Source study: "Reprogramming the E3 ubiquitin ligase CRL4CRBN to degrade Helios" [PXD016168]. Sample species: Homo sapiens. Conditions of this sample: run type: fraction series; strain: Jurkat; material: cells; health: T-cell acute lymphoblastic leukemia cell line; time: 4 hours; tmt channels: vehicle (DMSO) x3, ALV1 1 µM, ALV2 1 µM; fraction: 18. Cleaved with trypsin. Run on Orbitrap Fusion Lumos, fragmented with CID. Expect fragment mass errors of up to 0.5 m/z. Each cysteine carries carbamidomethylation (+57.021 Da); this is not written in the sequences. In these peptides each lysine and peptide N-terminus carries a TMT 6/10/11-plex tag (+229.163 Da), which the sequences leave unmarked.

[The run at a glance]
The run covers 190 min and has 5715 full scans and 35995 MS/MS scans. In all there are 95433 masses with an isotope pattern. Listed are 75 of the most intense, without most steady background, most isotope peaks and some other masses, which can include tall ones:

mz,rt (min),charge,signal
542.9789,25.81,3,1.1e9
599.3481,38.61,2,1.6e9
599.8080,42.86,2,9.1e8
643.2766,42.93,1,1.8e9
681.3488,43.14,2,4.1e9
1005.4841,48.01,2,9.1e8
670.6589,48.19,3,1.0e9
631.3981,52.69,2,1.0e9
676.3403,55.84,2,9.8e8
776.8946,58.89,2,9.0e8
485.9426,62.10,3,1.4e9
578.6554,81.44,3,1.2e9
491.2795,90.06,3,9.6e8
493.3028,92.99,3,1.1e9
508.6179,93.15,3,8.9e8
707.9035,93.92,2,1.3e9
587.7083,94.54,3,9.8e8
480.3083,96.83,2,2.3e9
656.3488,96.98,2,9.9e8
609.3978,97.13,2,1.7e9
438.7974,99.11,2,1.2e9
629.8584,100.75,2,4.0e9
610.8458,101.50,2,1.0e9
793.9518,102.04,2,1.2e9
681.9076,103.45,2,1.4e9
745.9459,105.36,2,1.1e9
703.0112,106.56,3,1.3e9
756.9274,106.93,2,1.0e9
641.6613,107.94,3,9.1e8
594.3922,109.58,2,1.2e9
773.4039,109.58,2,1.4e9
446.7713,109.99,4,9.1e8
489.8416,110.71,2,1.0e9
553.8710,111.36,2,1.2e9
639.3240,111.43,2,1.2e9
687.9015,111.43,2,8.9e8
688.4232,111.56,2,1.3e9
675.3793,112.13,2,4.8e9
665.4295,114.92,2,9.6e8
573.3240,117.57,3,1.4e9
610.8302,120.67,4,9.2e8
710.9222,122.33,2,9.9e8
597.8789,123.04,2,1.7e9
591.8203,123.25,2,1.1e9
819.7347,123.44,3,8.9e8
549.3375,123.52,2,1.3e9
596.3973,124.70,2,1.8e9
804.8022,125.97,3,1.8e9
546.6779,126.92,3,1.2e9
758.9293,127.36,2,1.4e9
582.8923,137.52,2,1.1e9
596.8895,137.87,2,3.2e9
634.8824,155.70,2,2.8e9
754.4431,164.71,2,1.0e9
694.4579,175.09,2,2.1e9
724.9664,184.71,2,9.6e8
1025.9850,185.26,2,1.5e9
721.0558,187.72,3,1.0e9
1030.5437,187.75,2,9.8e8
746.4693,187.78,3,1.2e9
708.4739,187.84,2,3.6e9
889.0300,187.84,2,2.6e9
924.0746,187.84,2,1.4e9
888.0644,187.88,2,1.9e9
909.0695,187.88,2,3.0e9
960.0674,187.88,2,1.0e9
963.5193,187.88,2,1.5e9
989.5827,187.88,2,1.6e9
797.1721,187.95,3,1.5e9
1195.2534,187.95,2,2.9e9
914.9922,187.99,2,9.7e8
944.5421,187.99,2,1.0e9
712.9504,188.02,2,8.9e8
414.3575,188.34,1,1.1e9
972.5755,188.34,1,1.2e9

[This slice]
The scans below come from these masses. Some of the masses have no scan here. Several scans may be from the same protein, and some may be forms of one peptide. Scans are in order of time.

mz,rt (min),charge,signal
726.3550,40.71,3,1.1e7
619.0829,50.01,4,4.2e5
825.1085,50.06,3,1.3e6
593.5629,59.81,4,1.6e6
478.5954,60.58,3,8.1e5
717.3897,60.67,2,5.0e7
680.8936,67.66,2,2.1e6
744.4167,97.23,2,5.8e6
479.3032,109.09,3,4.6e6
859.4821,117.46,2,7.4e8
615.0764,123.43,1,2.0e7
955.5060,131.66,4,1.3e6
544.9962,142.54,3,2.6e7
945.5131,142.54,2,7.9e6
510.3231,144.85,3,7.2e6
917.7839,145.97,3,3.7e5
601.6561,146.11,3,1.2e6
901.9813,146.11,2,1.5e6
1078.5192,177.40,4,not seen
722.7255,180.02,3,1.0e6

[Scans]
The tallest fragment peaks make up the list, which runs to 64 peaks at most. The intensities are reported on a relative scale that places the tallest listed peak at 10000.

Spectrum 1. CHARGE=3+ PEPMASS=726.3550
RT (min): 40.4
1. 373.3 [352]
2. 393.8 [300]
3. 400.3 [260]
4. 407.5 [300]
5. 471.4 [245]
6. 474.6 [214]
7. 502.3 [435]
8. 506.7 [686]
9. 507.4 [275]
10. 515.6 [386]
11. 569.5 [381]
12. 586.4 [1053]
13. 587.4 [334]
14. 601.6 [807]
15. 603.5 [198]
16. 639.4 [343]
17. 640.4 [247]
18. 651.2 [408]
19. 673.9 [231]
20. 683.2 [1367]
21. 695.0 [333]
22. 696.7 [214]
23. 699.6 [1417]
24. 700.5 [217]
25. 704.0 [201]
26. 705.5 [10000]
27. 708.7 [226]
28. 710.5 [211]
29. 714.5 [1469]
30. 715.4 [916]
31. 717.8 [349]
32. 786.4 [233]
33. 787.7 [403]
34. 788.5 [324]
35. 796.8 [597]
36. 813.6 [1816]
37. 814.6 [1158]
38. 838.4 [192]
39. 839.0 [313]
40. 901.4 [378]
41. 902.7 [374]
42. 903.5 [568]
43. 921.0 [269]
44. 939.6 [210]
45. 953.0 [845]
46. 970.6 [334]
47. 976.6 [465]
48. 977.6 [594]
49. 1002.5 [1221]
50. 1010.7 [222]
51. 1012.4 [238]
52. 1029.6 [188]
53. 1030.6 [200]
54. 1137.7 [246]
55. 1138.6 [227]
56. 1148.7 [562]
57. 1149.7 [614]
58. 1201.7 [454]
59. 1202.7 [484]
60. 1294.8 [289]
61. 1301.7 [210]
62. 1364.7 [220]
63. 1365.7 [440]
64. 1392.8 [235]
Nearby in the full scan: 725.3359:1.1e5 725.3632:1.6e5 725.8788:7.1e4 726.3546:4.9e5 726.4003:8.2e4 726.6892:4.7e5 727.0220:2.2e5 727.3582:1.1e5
Annotation:
373.3: y3 +VVR
502.3: y4 +E
639.4: y5 +H
786.4: y6 +M[Oxidation]
901.4: y7 +D
1029.6: y8 +Q
515.6: y8^2
1201.7: y10 +GD
601.6: y10^2
1364.7: y11 +Y
683.2: y11^2
400.3: b2 +AV
471.4: b3 +A
586.4: b4 +D
714.5: b5 +Q
813.6: b6 +V
976.6: b7 +Y
1148.7: b9 +GD
587.4: b4 iso1
814.6: b6 iso1
Call: AVADQVYGDQDM[Oxidation]HEVVR
Estimated probability: 99%
Also possible: -

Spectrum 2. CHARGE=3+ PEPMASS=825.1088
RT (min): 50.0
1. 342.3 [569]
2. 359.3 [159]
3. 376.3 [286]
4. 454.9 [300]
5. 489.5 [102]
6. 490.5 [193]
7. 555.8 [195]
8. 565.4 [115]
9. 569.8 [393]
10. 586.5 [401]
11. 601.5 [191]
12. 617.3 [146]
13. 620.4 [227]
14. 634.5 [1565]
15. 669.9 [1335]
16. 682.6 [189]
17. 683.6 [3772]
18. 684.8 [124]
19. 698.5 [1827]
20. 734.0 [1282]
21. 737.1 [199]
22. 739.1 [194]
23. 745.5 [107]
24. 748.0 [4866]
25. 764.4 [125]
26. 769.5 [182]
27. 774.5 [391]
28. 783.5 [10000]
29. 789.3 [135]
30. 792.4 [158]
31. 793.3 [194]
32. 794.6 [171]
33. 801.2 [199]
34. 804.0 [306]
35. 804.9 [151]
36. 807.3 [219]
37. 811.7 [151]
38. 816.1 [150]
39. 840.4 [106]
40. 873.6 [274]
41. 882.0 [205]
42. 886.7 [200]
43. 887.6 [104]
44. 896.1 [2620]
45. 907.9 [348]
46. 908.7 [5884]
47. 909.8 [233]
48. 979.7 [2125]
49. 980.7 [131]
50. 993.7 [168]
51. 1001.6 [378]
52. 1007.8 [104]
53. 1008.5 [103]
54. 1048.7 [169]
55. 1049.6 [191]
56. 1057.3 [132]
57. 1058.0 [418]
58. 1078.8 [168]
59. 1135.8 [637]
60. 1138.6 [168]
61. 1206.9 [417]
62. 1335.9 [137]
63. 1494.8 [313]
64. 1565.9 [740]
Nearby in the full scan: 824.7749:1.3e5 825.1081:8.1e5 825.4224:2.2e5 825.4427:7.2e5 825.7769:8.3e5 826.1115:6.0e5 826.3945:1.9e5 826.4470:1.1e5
Annotation:
376.3: y1 +K
586.5: y3 +PL
683.6: y4 +P
342.3: y4^2
908.7: y6 +PQ
454.9: y6^2
979.7: y7 +A
1135.8: y9 +GV
1206.9: y10 +A
1335.9: y11 +E
1058.0: y17^2
873.6: b5
1001.6: b6 +Q
569.8: b7^2 +H
634.5: b8^2 +E
669.9: b9^2 +A
698.5: b10^2 +G
1494.8: b11 +V
748.0: b11^2
1565.9: b12 +A
783.5: b12^2
896.1: b14^2 +PQ
774.5: b12-18^2
684.8: y4 iso1
909.8: y6 iso1
980.7: y7 iso1
Call: EEEQQQHEAGVAPQPPLK
Estimated probability: 99%
Also possible: -

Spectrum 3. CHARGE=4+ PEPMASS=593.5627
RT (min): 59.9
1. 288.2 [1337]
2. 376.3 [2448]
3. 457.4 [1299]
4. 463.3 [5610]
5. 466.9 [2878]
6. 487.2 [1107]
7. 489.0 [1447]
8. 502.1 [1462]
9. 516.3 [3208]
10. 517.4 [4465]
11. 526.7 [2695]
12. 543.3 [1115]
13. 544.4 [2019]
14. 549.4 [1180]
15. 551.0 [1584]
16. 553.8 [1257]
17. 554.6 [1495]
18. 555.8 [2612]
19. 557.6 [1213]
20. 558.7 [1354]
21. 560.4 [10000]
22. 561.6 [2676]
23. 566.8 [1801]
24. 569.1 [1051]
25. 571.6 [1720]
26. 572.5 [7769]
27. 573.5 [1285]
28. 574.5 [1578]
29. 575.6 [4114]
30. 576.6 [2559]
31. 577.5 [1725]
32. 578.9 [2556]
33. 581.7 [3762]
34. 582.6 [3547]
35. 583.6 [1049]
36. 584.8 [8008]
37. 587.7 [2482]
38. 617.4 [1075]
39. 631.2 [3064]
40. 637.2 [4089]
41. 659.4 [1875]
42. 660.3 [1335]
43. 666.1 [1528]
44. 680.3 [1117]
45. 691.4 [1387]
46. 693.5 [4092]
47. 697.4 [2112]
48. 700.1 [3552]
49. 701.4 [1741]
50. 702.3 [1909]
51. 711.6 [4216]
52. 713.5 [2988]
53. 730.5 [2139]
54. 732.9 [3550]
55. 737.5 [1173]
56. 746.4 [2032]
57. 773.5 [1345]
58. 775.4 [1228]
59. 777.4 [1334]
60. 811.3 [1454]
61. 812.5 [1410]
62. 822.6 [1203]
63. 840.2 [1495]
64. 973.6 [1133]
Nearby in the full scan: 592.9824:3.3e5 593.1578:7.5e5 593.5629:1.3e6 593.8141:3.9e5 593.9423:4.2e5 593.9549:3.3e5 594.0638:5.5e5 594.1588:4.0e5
Annotation:
376.3: y1 +K
463.3: y2 +S
693.5: y4 +TE
822.6: y5 +E
700.1: y10^2
773.5: y11^2 +F
516.3: y11^3
487.2: b3 +GIS
713.5: b5 +PE
973.6: b7 +IF
555.8: b8^2 +H
711.6: b11^2 +SSH
775.4: b12^2 +Q
517.4: b12^3
840.2: b13^2 +E
560.4: b13^3
637.2: b15^3 +TE
Call: GISPEIFHSSHQETESK
Estimated probability: 99%
Also possible: -

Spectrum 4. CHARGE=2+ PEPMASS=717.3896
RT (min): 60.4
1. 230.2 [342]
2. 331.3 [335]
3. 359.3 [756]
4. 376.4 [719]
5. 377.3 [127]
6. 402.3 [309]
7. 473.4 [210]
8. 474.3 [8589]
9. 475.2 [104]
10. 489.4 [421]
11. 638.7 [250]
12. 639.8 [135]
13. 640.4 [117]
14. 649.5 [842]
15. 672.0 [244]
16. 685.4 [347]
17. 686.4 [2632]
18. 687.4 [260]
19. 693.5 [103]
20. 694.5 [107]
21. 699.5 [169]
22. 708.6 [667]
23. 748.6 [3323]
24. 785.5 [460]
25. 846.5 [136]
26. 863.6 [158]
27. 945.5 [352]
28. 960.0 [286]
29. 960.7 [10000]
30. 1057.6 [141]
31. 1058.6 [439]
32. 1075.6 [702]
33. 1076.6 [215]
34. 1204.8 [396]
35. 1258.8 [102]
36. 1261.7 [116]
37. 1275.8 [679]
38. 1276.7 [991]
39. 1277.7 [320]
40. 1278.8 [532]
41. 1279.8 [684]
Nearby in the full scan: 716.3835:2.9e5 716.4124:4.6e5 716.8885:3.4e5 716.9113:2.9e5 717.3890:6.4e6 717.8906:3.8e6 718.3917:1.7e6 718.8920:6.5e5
Annotation:
376.4: y1 +K
489.4: y2 +L
649.5: y3 +C
748.6: y4 +V
960.7: y6 +PD
1075.6: y7 +D
474.3: b2 +ED
686.4: b4 +PD
785.5: b5 +V
945.5: b6 +C
846.5: y5-17
1057.6: y7-18
331.3: a1
708.6: p-18^2
377.3: y1 iso1
475.2: b2 iso1
687.4: b4 iso1
1076.6: y7 iso1
Call: EDPDVCLK
Estimated probability: 99%
Also possible: -

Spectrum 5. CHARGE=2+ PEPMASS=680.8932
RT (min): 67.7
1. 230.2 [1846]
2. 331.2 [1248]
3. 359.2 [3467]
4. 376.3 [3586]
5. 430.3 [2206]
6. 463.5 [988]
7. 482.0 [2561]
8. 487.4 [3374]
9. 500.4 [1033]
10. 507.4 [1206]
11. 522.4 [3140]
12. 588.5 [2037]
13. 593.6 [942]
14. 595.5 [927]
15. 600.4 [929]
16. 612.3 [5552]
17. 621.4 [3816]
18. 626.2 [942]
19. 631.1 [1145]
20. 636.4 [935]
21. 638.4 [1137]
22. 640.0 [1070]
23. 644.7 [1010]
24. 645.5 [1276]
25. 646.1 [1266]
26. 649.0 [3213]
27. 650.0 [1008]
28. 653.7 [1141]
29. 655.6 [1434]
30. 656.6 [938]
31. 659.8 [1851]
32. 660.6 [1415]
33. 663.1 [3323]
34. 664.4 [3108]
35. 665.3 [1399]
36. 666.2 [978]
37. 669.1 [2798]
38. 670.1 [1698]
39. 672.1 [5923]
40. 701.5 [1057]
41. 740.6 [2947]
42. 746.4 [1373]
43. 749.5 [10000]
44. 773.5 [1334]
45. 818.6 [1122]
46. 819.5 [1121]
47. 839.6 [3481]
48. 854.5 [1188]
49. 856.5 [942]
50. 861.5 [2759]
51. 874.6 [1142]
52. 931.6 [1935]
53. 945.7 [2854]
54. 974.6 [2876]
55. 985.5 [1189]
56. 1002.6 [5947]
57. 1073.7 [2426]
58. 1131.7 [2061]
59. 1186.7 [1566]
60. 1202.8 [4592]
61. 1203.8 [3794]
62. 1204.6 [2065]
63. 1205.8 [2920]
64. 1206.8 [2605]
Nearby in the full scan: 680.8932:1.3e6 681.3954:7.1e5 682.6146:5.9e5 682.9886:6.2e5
Annotation:
612.3: y5
740.6: y6 +Q
839.6: y7 +V
1002.6: y8 +Y
359.2: b1 +E
522.4: b2 +Y
621.4: b3 +V
749.5: b4 +Q
945.7: b6 +PV
1073.7: b7 +Q
1186.7: b8 +L
595.5: y5-17
331.2: a1
818.6: a5
672.1: p-18^2
Call: EYVQPVQLR
Estimated probability: 99%
Also possible: -

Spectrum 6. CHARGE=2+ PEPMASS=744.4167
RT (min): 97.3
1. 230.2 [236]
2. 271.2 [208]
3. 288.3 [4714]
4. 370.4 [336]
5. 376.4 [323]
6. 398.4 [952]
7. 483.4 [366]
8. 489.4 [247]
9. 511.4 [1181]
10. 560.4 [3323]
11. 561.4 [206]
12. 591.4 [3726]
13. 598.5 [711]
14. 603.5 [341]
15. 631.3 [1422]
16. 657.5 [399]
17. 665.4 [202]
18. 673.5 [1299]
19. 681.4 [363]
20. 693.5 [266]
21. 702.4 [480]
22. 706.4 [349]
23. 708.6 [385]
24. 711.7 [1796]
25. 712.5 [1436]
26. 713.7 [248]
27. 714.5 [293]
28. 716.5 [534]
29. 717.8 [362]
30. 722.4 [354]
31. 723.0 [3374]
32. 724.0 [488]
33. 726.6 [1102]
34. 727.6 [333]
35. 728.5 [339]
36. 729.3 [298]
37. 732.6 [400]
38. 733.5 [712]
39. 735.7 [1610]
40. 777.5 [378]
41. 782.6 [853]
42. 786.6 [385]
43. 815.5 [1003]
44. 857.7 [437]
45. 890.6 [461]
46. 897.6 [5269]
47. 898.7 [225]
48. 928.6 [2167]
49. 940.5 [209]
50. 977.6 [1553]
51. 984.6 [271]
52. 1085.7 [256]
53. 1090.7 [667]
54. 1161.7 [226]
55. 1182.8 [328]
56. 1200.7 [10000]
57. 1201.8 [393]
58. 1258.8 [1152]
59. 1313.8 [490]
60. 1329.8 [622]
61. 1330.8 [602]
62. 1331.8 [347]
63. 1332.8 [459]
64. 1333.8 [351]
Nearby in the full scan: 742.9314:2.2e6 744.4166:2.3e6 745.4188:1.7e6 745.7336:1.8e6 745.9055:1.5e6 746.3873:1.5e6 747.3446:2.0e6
Annotation:
288.3: y2 +LR
591.4: y5 +STD
706.4: y6 +D
777.5: y7 +A
890.6: y8 +L
977.6: y9 +S
489.4: y9^2
1090.7: y10 +I
1161.7: y11 +A
398.4: b2 +PA
511.4: b3 +I
598.5: b4 +S
711.7: b5 +L
782.6: b6 +A
897.6: b7 +D
984.6: b8 +S
1085.7: b9 +T
1200.7: b10 +D
1313.8: b11 +L
271.2: y2-17
693.5: b5-18
1182.8: b10-18
370.4: a2
483.4: a3
735.7: p-18^2
898.7: b7 iso1
1201.8: b10 iso1
Call: PAISLADSTDLR
Estimated probability: 99%
Also possible: -

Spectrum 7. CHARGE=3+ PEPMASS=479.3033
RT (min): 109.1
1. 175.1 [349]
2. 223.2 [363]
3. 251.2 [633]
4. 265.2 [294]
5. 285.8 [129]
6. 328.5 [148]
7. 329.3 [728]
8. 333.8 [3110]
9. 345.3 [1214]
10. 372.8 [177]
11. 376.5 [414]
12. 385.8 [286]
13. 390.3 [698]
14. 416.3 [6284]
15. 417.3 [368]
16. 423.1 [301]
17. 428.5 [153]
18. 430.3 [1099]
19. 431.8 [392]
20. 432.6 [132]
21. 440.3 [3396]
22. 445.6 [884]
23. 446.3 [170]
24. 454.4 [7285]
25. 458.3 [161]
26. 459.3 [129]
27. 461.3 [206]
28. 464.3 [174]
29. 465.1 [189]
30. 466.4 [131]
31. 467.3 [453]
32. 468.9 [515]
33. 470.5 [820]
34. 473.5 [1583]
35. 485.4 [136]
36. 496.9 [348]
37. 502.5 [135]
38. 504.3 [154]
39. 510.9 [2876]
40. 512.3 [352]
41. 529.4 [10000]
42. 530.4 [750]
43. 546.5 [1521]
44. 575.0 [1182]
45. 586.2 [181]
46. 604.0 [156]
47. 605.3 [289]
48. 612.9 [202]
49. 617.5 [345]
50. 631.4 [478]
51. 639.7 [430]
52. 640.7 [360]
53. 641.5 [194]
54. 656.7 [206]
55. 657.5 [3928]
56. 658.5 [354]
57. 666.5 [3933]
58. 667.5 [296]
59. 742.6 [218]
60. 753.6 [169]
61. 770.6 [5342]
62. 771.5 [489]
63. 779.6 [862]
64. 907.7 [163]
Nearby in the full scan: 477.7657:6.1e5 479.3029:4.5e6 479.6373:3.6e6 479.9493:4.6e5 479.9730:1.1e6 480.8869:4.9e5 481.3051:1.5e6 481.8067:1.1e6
Annotation:
175.1: y1 +R
345.3: y3 +GL
416.3: y4 +A
666.5: y6 +HL
333.8: y6^2
779.6: y7 +L
390.3: y7^2
430.3: b2 +SL
657.5: b4 +VQ
770.6: b5 +L
385.8: b5^2
510.9: b7^2 +HL
546.5: b8^2 +A
575.0: b9^2 +G
631.4: b10^2 +L
445.6: b6-18^2 or y8-18^2
454.4: y8^2 or b6^2
529.4: y5 or b3
473.5: p-18^3
417.3: y4 iso1
658.5: b4 iso1
667.5: y6 iso1
771.5: b5 iso1
Call: SLVQLHLAGLR
Estimated probability: 99%
Also possible: -

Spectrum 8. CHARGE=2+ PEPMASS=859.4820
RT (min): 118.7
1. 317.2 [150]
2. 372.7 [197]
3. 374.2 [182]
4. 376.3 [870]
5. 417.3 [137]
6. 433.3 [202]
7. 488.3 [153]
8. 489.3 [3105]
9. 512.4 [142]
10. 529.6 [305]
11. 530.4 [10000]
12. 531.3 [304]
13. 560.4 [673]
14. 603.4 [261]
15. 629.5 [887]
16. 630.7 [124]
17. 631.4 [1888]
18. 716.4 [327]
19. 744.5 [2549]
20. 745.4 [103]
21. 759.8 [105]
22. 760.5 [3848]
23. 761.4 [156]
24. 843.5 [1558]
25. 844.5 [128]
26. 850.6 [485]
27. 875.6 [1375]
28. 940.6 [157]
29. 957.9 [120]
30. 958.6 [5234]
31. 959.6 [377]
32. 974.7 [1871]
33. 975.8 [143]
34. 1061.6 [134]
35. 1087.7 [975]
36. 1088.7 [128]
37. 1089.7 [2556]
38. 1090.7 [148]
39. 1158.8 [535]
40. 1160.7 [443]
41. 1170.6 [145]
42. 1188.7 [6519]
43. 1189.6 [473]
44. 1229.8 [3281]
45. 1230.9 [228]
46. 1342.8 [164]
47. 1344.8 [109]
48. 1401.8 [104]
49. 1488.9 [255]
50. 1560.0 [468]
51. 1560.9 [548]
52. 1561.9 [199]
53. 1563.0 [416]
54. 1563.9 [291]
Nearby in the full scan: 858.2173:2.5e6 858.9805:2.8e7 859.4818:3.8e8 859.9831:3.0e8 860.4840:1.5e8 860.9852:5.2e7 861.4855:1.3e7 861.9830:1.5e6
Annotation: none
Call: no reliable match

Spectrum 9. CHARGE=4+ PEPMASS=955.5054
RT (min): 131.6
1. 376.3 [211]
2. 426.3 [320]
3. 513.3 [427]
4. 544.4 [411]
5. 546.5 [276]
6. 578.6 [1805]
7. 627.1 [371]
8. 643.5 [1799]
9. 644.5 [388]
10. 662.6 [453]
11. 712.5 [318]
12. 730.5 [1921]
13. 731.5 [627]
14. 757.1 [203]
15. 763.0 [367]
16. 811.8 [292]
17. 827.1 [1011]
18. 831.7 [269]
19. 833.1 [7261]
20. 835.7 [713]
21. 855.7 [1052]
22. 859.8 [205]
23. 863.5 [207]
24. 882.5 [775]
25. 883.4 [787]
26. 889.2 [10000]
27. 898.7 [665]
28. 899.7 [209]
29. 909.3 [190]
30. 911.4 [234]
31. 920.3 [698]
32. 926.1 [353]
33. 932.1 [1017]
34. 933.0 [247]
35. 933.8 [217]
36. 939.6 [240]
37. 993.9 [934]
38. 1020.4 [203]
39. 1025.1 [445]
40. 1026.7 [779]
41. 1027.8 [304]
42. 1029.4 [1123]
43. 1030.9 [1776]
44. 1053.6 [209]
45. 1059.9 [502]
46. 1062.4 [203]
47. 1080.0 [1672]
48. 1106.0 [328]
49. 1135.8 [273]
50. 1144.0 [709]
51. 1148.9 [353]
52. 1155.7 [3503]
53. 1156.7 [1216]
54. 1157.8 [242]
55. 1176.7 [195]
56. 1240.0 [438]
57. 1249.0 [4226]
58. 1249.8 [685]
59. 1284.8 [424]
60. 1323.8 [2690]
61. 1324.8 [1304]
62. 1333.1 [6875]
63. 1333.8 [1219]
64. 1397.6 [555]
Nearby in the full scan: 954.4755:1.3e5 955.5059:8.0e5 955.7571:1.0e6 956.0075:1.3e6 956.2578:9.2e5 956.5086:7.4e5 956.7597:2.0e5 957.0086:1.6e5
Annotation:
376.3: y1 +K
546.5: y3 +GI
855.7: y14^2
993.9: y16^2 +M[Oxidation]E
1029.4: y17^2 +A
1080.0: y18^2 +T
1249.0: y21^2 +PLQ
833.1: y21^3
1333.1: y23^2 +PA
889.2: y23^3
932.1: y24^3 +E
1030.9: y27^3 +PAQ
544.4: b3 +NSL
643.5: b4 +V
730.5: b5 +S
898.7: b7 +PA
1026.7: b8 +Q
1155.7: b9 +E
578.6: b9^2
1323.8: b11 +PA
712.5: b5-18
731.5: b5 iso1
899.7: b7 iso1
1027.8: b8 iso1
1156.7: b9 iso1
1324.8: b11 iso1
Call: NSLVSPAQEPAPLQTAM[Oxidation]EPQTTVVHNATDGIK
Estimated probability: 99%
Also possible: -

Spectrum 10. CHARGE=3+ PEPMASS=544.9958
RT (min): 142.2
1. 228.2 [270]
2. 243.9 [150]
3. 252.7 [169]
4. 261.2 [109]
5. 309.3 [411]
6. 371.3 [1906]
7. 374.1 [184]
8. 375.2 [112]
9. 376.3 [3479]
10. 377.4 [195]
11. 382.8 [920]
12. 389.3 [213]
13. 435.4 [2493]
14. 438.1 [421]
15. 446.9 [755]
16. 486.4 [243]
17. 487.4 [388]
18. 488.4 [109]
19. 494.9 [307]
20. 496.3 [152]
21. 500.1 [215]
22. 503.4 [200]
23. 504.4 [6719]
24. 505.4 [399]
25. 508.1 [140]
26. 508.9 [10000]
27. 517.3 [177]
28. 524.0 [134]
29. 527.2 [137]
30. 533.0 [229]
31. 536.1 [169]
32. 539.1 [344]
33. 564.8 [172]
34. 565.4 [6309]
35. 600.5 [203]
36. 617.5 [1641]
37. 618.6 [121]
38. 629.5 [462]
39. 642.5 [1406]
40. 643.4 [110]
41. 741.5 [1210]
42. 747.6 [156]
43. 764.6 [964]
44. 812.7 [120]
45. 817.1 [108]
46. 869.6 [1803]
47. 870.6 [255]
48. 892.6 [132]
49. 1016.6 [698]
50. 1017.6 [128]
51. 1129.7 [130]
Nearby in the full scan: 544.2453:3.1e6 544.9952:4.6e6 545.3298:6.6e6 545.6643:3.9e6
Annotation:
376.3: y1 +K
504.4: y2 +Q
617.5: y3 +L
309.3: y3^2
764.6: y4 +F
382.8: y4^2
892.6: y5 +Q
446.9: y5^2
642.5: b4
741.5: b5 +V
371.3: b5^2
869.6: b6 +Q
435.4: b6^2
1016.6: b7 +F
508.9: b7^2
1129.7: b8 +L
565.4: b8^2
629.5: b9^2 +Q
486.4: y2-18
600.5: y3-17
500.1: b7-18^2
539.1: p-18^3
377.4: y1 iso1
505.4: y2 iso1
618.6: y3 iso1
643.4: b4 iso1
870.6: b6 iso1
1017.6: b7 iso1
Call: SPEVVQFLQK
Estimated probability: 99%
Also possible: -

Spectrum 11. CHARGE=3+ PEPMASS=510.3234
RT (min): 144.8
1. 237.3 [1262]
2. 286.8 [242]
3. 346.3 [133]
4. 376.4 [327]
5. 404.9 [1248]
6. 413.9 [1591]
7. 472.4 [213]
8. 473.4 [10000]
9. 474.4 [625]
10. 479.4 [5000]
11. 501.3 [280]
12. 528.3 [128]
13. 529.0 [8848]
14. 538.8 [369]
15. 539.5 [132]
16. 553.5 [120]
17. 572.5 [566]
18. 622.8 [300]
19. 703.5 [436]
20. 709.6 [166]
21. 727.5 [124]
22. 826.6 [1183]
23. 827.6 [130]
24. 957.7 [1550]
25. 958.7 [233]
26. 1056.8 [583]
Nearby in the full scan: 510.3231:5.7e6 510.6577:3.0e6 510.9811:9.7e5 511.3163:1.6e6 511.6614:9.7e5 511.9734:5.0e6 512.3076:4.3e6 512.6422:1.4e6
Annotation:
376.4: y1 +K
473.4: y2 +P
237.3: y2^2
572.5: y3 +V
286.8: y3^2
703.5: y4 +M
539.5: b3 +PVL
727.5: b5 +TS
826.6: b6 +V
413.9: b6^2
957.7: b7 +M
479.4: b7^2
1056.8: b8 +V
529.0: b8^2
404.9: b6-18^2
474.4: y2 iso1
827.6: b6 iso1
958.7: b7 iso1
Call: PVLTSVMVPK
Estimated probability: 99%
Also possible: -

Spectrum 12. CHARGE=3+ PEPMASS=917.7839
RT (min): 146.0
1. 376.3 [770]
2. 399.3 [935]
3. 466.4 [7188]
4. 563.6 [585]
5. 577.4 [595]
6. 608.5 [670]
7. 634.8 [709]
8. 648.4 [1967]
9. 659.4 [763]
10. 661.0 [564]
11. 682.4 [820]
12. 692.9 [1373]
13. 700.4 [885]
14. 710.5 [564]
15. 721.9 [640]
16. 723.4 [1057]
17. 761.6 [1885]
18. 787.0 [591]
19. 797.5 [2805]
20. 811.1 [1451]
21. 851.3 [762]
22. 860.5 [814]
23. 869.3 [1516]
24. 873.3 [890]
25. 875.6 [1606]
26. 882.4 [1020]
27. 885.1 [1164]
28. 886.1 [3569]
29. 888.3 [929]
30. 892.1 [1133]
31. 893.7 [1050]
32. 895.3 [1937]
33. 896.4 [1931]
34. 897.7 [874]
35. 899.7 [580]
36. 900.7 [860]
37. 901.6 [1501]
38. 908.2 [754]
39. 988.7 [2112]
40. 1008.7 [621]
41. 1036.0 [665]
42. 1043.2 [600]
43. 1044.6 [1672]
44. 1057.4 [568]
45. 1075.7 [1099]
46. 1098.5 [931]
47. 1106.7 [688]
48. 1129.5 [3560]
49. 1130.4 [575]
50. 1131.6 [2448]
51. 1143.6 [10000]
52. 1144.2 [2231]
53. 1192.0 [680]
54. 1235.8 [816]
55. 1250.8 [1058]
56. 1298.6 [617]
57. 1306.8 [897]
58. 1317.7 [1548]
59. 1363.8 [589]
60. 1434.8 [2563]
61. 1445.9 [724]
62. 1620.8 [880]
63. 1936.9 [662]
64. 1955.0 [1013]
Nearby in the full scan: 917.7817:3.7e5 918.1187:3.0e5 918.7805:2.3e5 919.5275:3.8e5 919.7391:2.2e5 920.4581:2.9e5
Annotation:
466.4: y4
700.4: y6 +PH
797.5: y7 +P
399.3: y7^2
1044.6: y9 +SC
1131.6: y10 +S
1317.7: y11 +W
659.4: y11^2
1445.9: y13 +GA
723.4: y13^2
882.4: y16^2 +SCA
577.4: b3 +EAF
648.4: b4 +A
761.6: b5 +L
875.6: b7 +GG
988.7: b8 +L
1075.7: b9 +S
1235.8: b10 +C
1306.8: b11 +A
1363.8: b12 +G
1434.8: b13 +A
1620.8: b14 +W
811.1: b14^2
1955.0: b17 +SSC
1143.6: b20^2 +PPH
682.4: b12^2 or y6-18
Call: EAFALGGLSCAGAWSSCPPHPPPR
Estimated probability: 99%
Also possible: -

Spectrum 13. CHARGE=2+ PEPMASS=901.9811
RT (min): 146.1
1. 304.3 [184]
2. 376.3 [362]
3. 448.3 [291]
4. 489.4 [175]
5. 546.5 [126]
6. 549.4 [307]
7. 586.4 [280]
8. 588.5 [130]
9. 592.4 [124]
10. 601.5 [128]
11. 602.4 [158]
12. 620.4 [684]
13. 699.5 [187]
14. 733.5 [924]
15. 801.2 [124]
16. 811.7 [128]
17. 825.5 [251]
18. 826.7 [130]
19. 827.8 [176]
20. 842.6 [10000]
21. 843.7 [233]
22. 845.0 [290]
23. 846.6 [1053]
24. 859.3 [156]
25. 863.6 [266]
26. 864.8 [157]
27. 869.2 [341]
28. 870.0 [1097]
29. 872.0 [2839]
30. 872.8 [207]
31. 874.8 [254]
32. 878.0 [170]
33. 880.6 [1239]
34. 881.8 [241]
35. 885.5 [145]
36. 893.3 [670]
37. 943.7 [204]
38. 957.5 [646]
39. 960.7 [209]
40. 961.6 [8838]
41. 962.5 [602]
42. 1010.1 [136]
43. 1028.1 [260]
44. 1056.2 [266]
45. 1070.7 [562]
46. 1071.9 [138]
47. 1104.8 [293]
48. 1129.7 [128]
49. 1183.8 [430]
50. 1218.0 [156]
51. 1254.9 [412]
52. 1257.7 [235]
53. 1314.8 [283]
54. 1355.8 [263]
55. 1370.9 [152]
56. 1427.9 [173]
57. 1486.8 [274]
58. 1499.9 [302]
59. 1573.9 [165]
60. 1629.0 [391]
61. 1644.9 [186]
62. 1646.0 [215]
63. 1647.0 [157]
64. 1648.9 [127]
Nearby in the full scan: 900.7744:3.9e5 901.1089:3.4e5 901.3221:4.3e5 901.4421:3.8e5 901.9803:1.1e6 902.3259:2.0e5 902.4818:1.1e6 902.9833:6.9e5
Annotation:
304.3: y2 +ER
842.6: y7
957.5: y8 +D
1070.7: y9 +L
1183.8: y10 +L
1254.9: y11 +A
1355.8: y12 +T
1486.8: y13 +M
448.3: b2 +SM
549.4: b3 +T
620.4: b4 +A
733.5: b5 +L
846.6: b6 +L
961.6: b7 +D
1129.7: b9 +PA
1257.7: b10 +Q
1370.9: b11 +I
1499.9: b12 +E
1629.0: b13 +E
825.5: y7-17
602.4: b4-18
943.7: b7-18
826.7: y7-17 iso1
843.7: y7 iso1
962.5: b7 iso1
Call: SMTALLDPAQIEER
Estimated probability: 99%
Also possible: -

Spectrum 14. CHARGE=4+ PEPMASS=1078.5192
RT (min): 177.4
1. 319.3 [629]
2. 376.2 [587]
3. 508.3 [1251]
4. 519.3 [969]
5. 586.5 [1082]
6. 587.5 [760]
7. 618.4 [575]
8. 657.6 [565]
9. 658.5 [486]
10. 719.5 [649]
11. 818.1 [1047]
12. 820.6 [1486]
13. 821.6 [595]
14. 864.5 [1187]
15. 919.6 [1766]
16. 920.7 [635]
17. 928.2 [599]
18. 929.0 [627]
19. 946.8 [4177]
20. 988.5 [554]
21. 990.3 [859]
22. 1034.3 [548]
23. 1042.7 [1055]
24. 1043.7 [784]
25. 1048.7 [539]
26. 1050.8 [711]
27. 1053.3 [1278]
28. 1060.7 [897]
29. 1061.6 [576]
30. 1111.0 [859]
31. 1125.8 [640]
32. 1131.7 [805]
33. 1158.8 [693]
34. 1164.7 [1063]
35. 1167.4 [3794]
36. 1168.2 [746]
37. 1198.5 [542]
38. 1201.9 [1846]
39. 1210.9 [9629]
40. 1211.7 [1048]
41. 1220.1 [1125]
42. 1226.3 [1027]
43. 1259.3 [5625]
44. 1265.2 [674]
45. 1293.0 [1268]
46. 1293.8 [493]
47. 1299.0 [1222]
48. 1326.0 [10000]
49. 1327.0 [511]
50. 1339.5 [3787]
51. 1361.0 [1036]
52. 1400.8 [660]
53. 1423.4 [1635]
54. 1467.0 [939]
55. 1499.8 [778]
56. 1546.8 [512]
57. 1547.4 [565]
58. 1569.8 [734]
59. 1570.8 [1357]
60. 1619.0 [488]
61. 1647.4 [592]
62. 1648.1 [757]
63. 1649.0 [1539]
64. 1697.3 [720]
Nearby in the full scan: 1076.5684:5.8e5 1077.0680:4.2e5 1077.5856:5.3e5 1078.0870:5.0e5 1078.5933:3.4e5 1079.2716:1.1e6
Annotation:
319.3: y3 +SGR
519.3: y5 +TV
618.4: y6 +V
719.5: y7 +T
820.6: y8 +T
919.6: y9 +V
818.1: y17^2
946.8: y19^2 +PC
990.3: y20^2 +S
988.5: b17^2
1053.3: b18^2 +E
1111.0: b19^2 +D
1167.4: b20^2 +L
1210.9: b21^2 +S
1259.3: b22^2 +P
1339.5: b23^2 +C
1423.4: b25^2 +PA
1546.8: b27^2 +SC
1619.0: b29^2 +GS
1647.4: b30^2 +G
864.5: a6
1201.9: b21-18^2 or y13-18
1467.0: b26^2 or y15
821.6: y8 iso1
920.7: y9 iso1
Call: TYFPGPPGDGHPEPSPLEDLSPCPASCGSGVVTTVTVSGR
Estimated probability: 90%
Also possible: -

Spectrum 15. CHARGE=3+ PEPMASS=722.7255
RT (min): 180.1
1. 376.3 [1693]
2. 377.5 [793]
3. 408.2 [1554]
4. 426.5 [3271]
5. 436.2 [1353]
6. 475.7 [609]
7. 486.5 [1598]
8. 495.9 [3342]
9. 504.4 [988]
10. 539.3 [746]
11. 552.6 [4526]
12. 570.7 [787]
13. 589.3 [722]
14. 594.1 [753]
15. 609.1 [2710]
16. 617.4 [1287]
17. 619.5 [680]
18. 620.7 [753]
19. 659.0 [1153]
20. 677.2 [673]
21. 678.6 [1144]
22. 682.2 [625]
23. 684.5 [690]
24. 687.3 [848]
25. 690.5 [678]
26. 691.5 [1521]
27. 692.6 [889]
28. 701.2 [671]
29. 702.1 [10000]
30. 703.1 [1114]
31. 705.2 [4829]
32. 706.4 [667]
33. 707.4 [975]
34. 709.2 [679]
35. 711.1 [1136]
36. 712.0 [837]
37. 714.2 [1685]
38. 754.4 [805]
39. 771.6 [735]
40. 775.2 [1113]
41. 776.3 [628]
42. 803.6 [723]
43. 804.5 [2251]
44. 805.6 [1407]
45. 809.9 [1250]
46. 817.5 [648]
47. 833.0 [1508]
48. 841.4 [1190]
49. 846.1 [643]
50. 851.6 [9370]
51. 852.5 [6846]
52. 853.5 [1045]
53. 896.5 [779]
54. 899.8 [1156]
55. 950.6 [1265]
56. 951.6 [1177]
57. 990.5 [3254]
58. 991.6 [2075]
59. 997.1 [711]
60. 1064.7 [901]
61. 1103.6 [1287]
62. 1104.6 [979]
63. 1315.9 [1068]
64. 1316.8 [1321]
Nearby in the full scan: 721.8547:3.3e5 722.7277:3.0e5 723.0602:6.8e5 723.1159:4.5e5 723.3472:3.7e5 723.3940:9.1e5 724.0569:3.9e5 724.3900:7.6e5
Annotation:
486.5: y4
617.4: y5 +M
754.4: y6 +H
851.6: y7 +P
426.5: y7^2
950.6: y8 +V
436.2: y11^3 +ELL
682.2: y12^2 +G
691.5: b5
804.5: b6 +I
990.5: b8 +GE
495.9: b8^2
1103.6: b9 +L
552.6: b9^2
609.1: b10^2 +L
1315.9: b11 +V
707.4: b12^2 +P
841.4: b14^2 +HM
692.6: b5 iso1
805.6: b6 iso1
991.6: b8 iso1
1104.6: b9 iso1
Call: M[Oxidation]AAGDIGELLVPHMPTIR
Estimated probability: 99%
Also possible: -

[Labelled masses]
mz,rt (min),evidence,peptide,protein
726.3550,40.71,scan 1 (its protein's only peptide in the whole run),AVADQVYGDQDM[Oxidation]HEVVR,OTUD5 (rests on one peptide)
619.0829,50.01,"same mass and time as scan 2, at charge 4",EEEQQQHEAGVAPQPPLK,KDM6B
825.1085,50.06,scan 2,EEEQQQHEAGVAPQPPLK,KDM6B
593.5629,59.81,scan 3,GISPEIFHSSHQETESK,CCDC66
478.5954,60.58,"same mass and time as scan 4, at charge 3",EDPDVCLK,SH2D1A
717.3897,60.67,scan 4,EDPDVCLK,SH2D1A
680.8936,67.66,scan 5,EYVQPVQLR,SOS2
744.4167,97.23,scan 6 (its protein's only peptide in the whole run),PAISLADSTDLR,STRIP1 (rests on one peptide)
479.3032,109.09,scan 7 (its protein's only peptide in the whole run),SLVQLHLAGLR,FBXL15 (rests on one peptide)
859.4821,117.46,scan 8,unknown,-
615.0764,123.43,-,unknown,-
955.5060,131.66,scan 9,NSLVSPAQEPAPLQTAM[Oxidation]EPQTTVVHNATDGIK,CAMK2G
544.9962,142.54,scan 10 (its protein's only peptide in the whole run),SPEVVQFLQK,RFXAP (rests on one peptide)
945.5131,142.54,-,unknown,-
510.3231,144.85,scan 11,PVLTSVMVPK,DIDO1
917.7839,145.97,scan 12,EAFALGGLSCAGAWSSCPPHPPPR,KDM6B
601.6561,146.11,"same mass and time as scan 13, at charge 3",SMTALLDPAQIEER,CCDC66
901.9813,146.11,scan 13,SMTALLDPAQIEER,CCDC66
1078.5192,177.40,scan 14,TYFPGPPGDGHPEPSPLEDLSPCPASCGSGVVTTVTVSGR,DIDO1
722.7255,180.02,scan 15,M[Oxidation]AAGDIGELLVPHMPTIR,USP13

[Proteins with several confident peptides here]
- Scans 2 and 12: 2 peptides of Lysine-specific demethylase 6B (KDM6B, O15054). These scans cover residues 15-38 and 709-726 of its 1643 residues.
- Scans 3 and 13: 2 peptides of Coiled-coil domain-containing protein 66 (CCDC66, A2RUB6). These scans cover residues 444-457 and 755-771 of its 948 residues.
- Scans 11 and 14: 2 peptides of Death-inducer obliterator 1 (DIDO1, Q9BTC0). These scans cover residues 927-966 and 1001-1010 of its 2240 residues.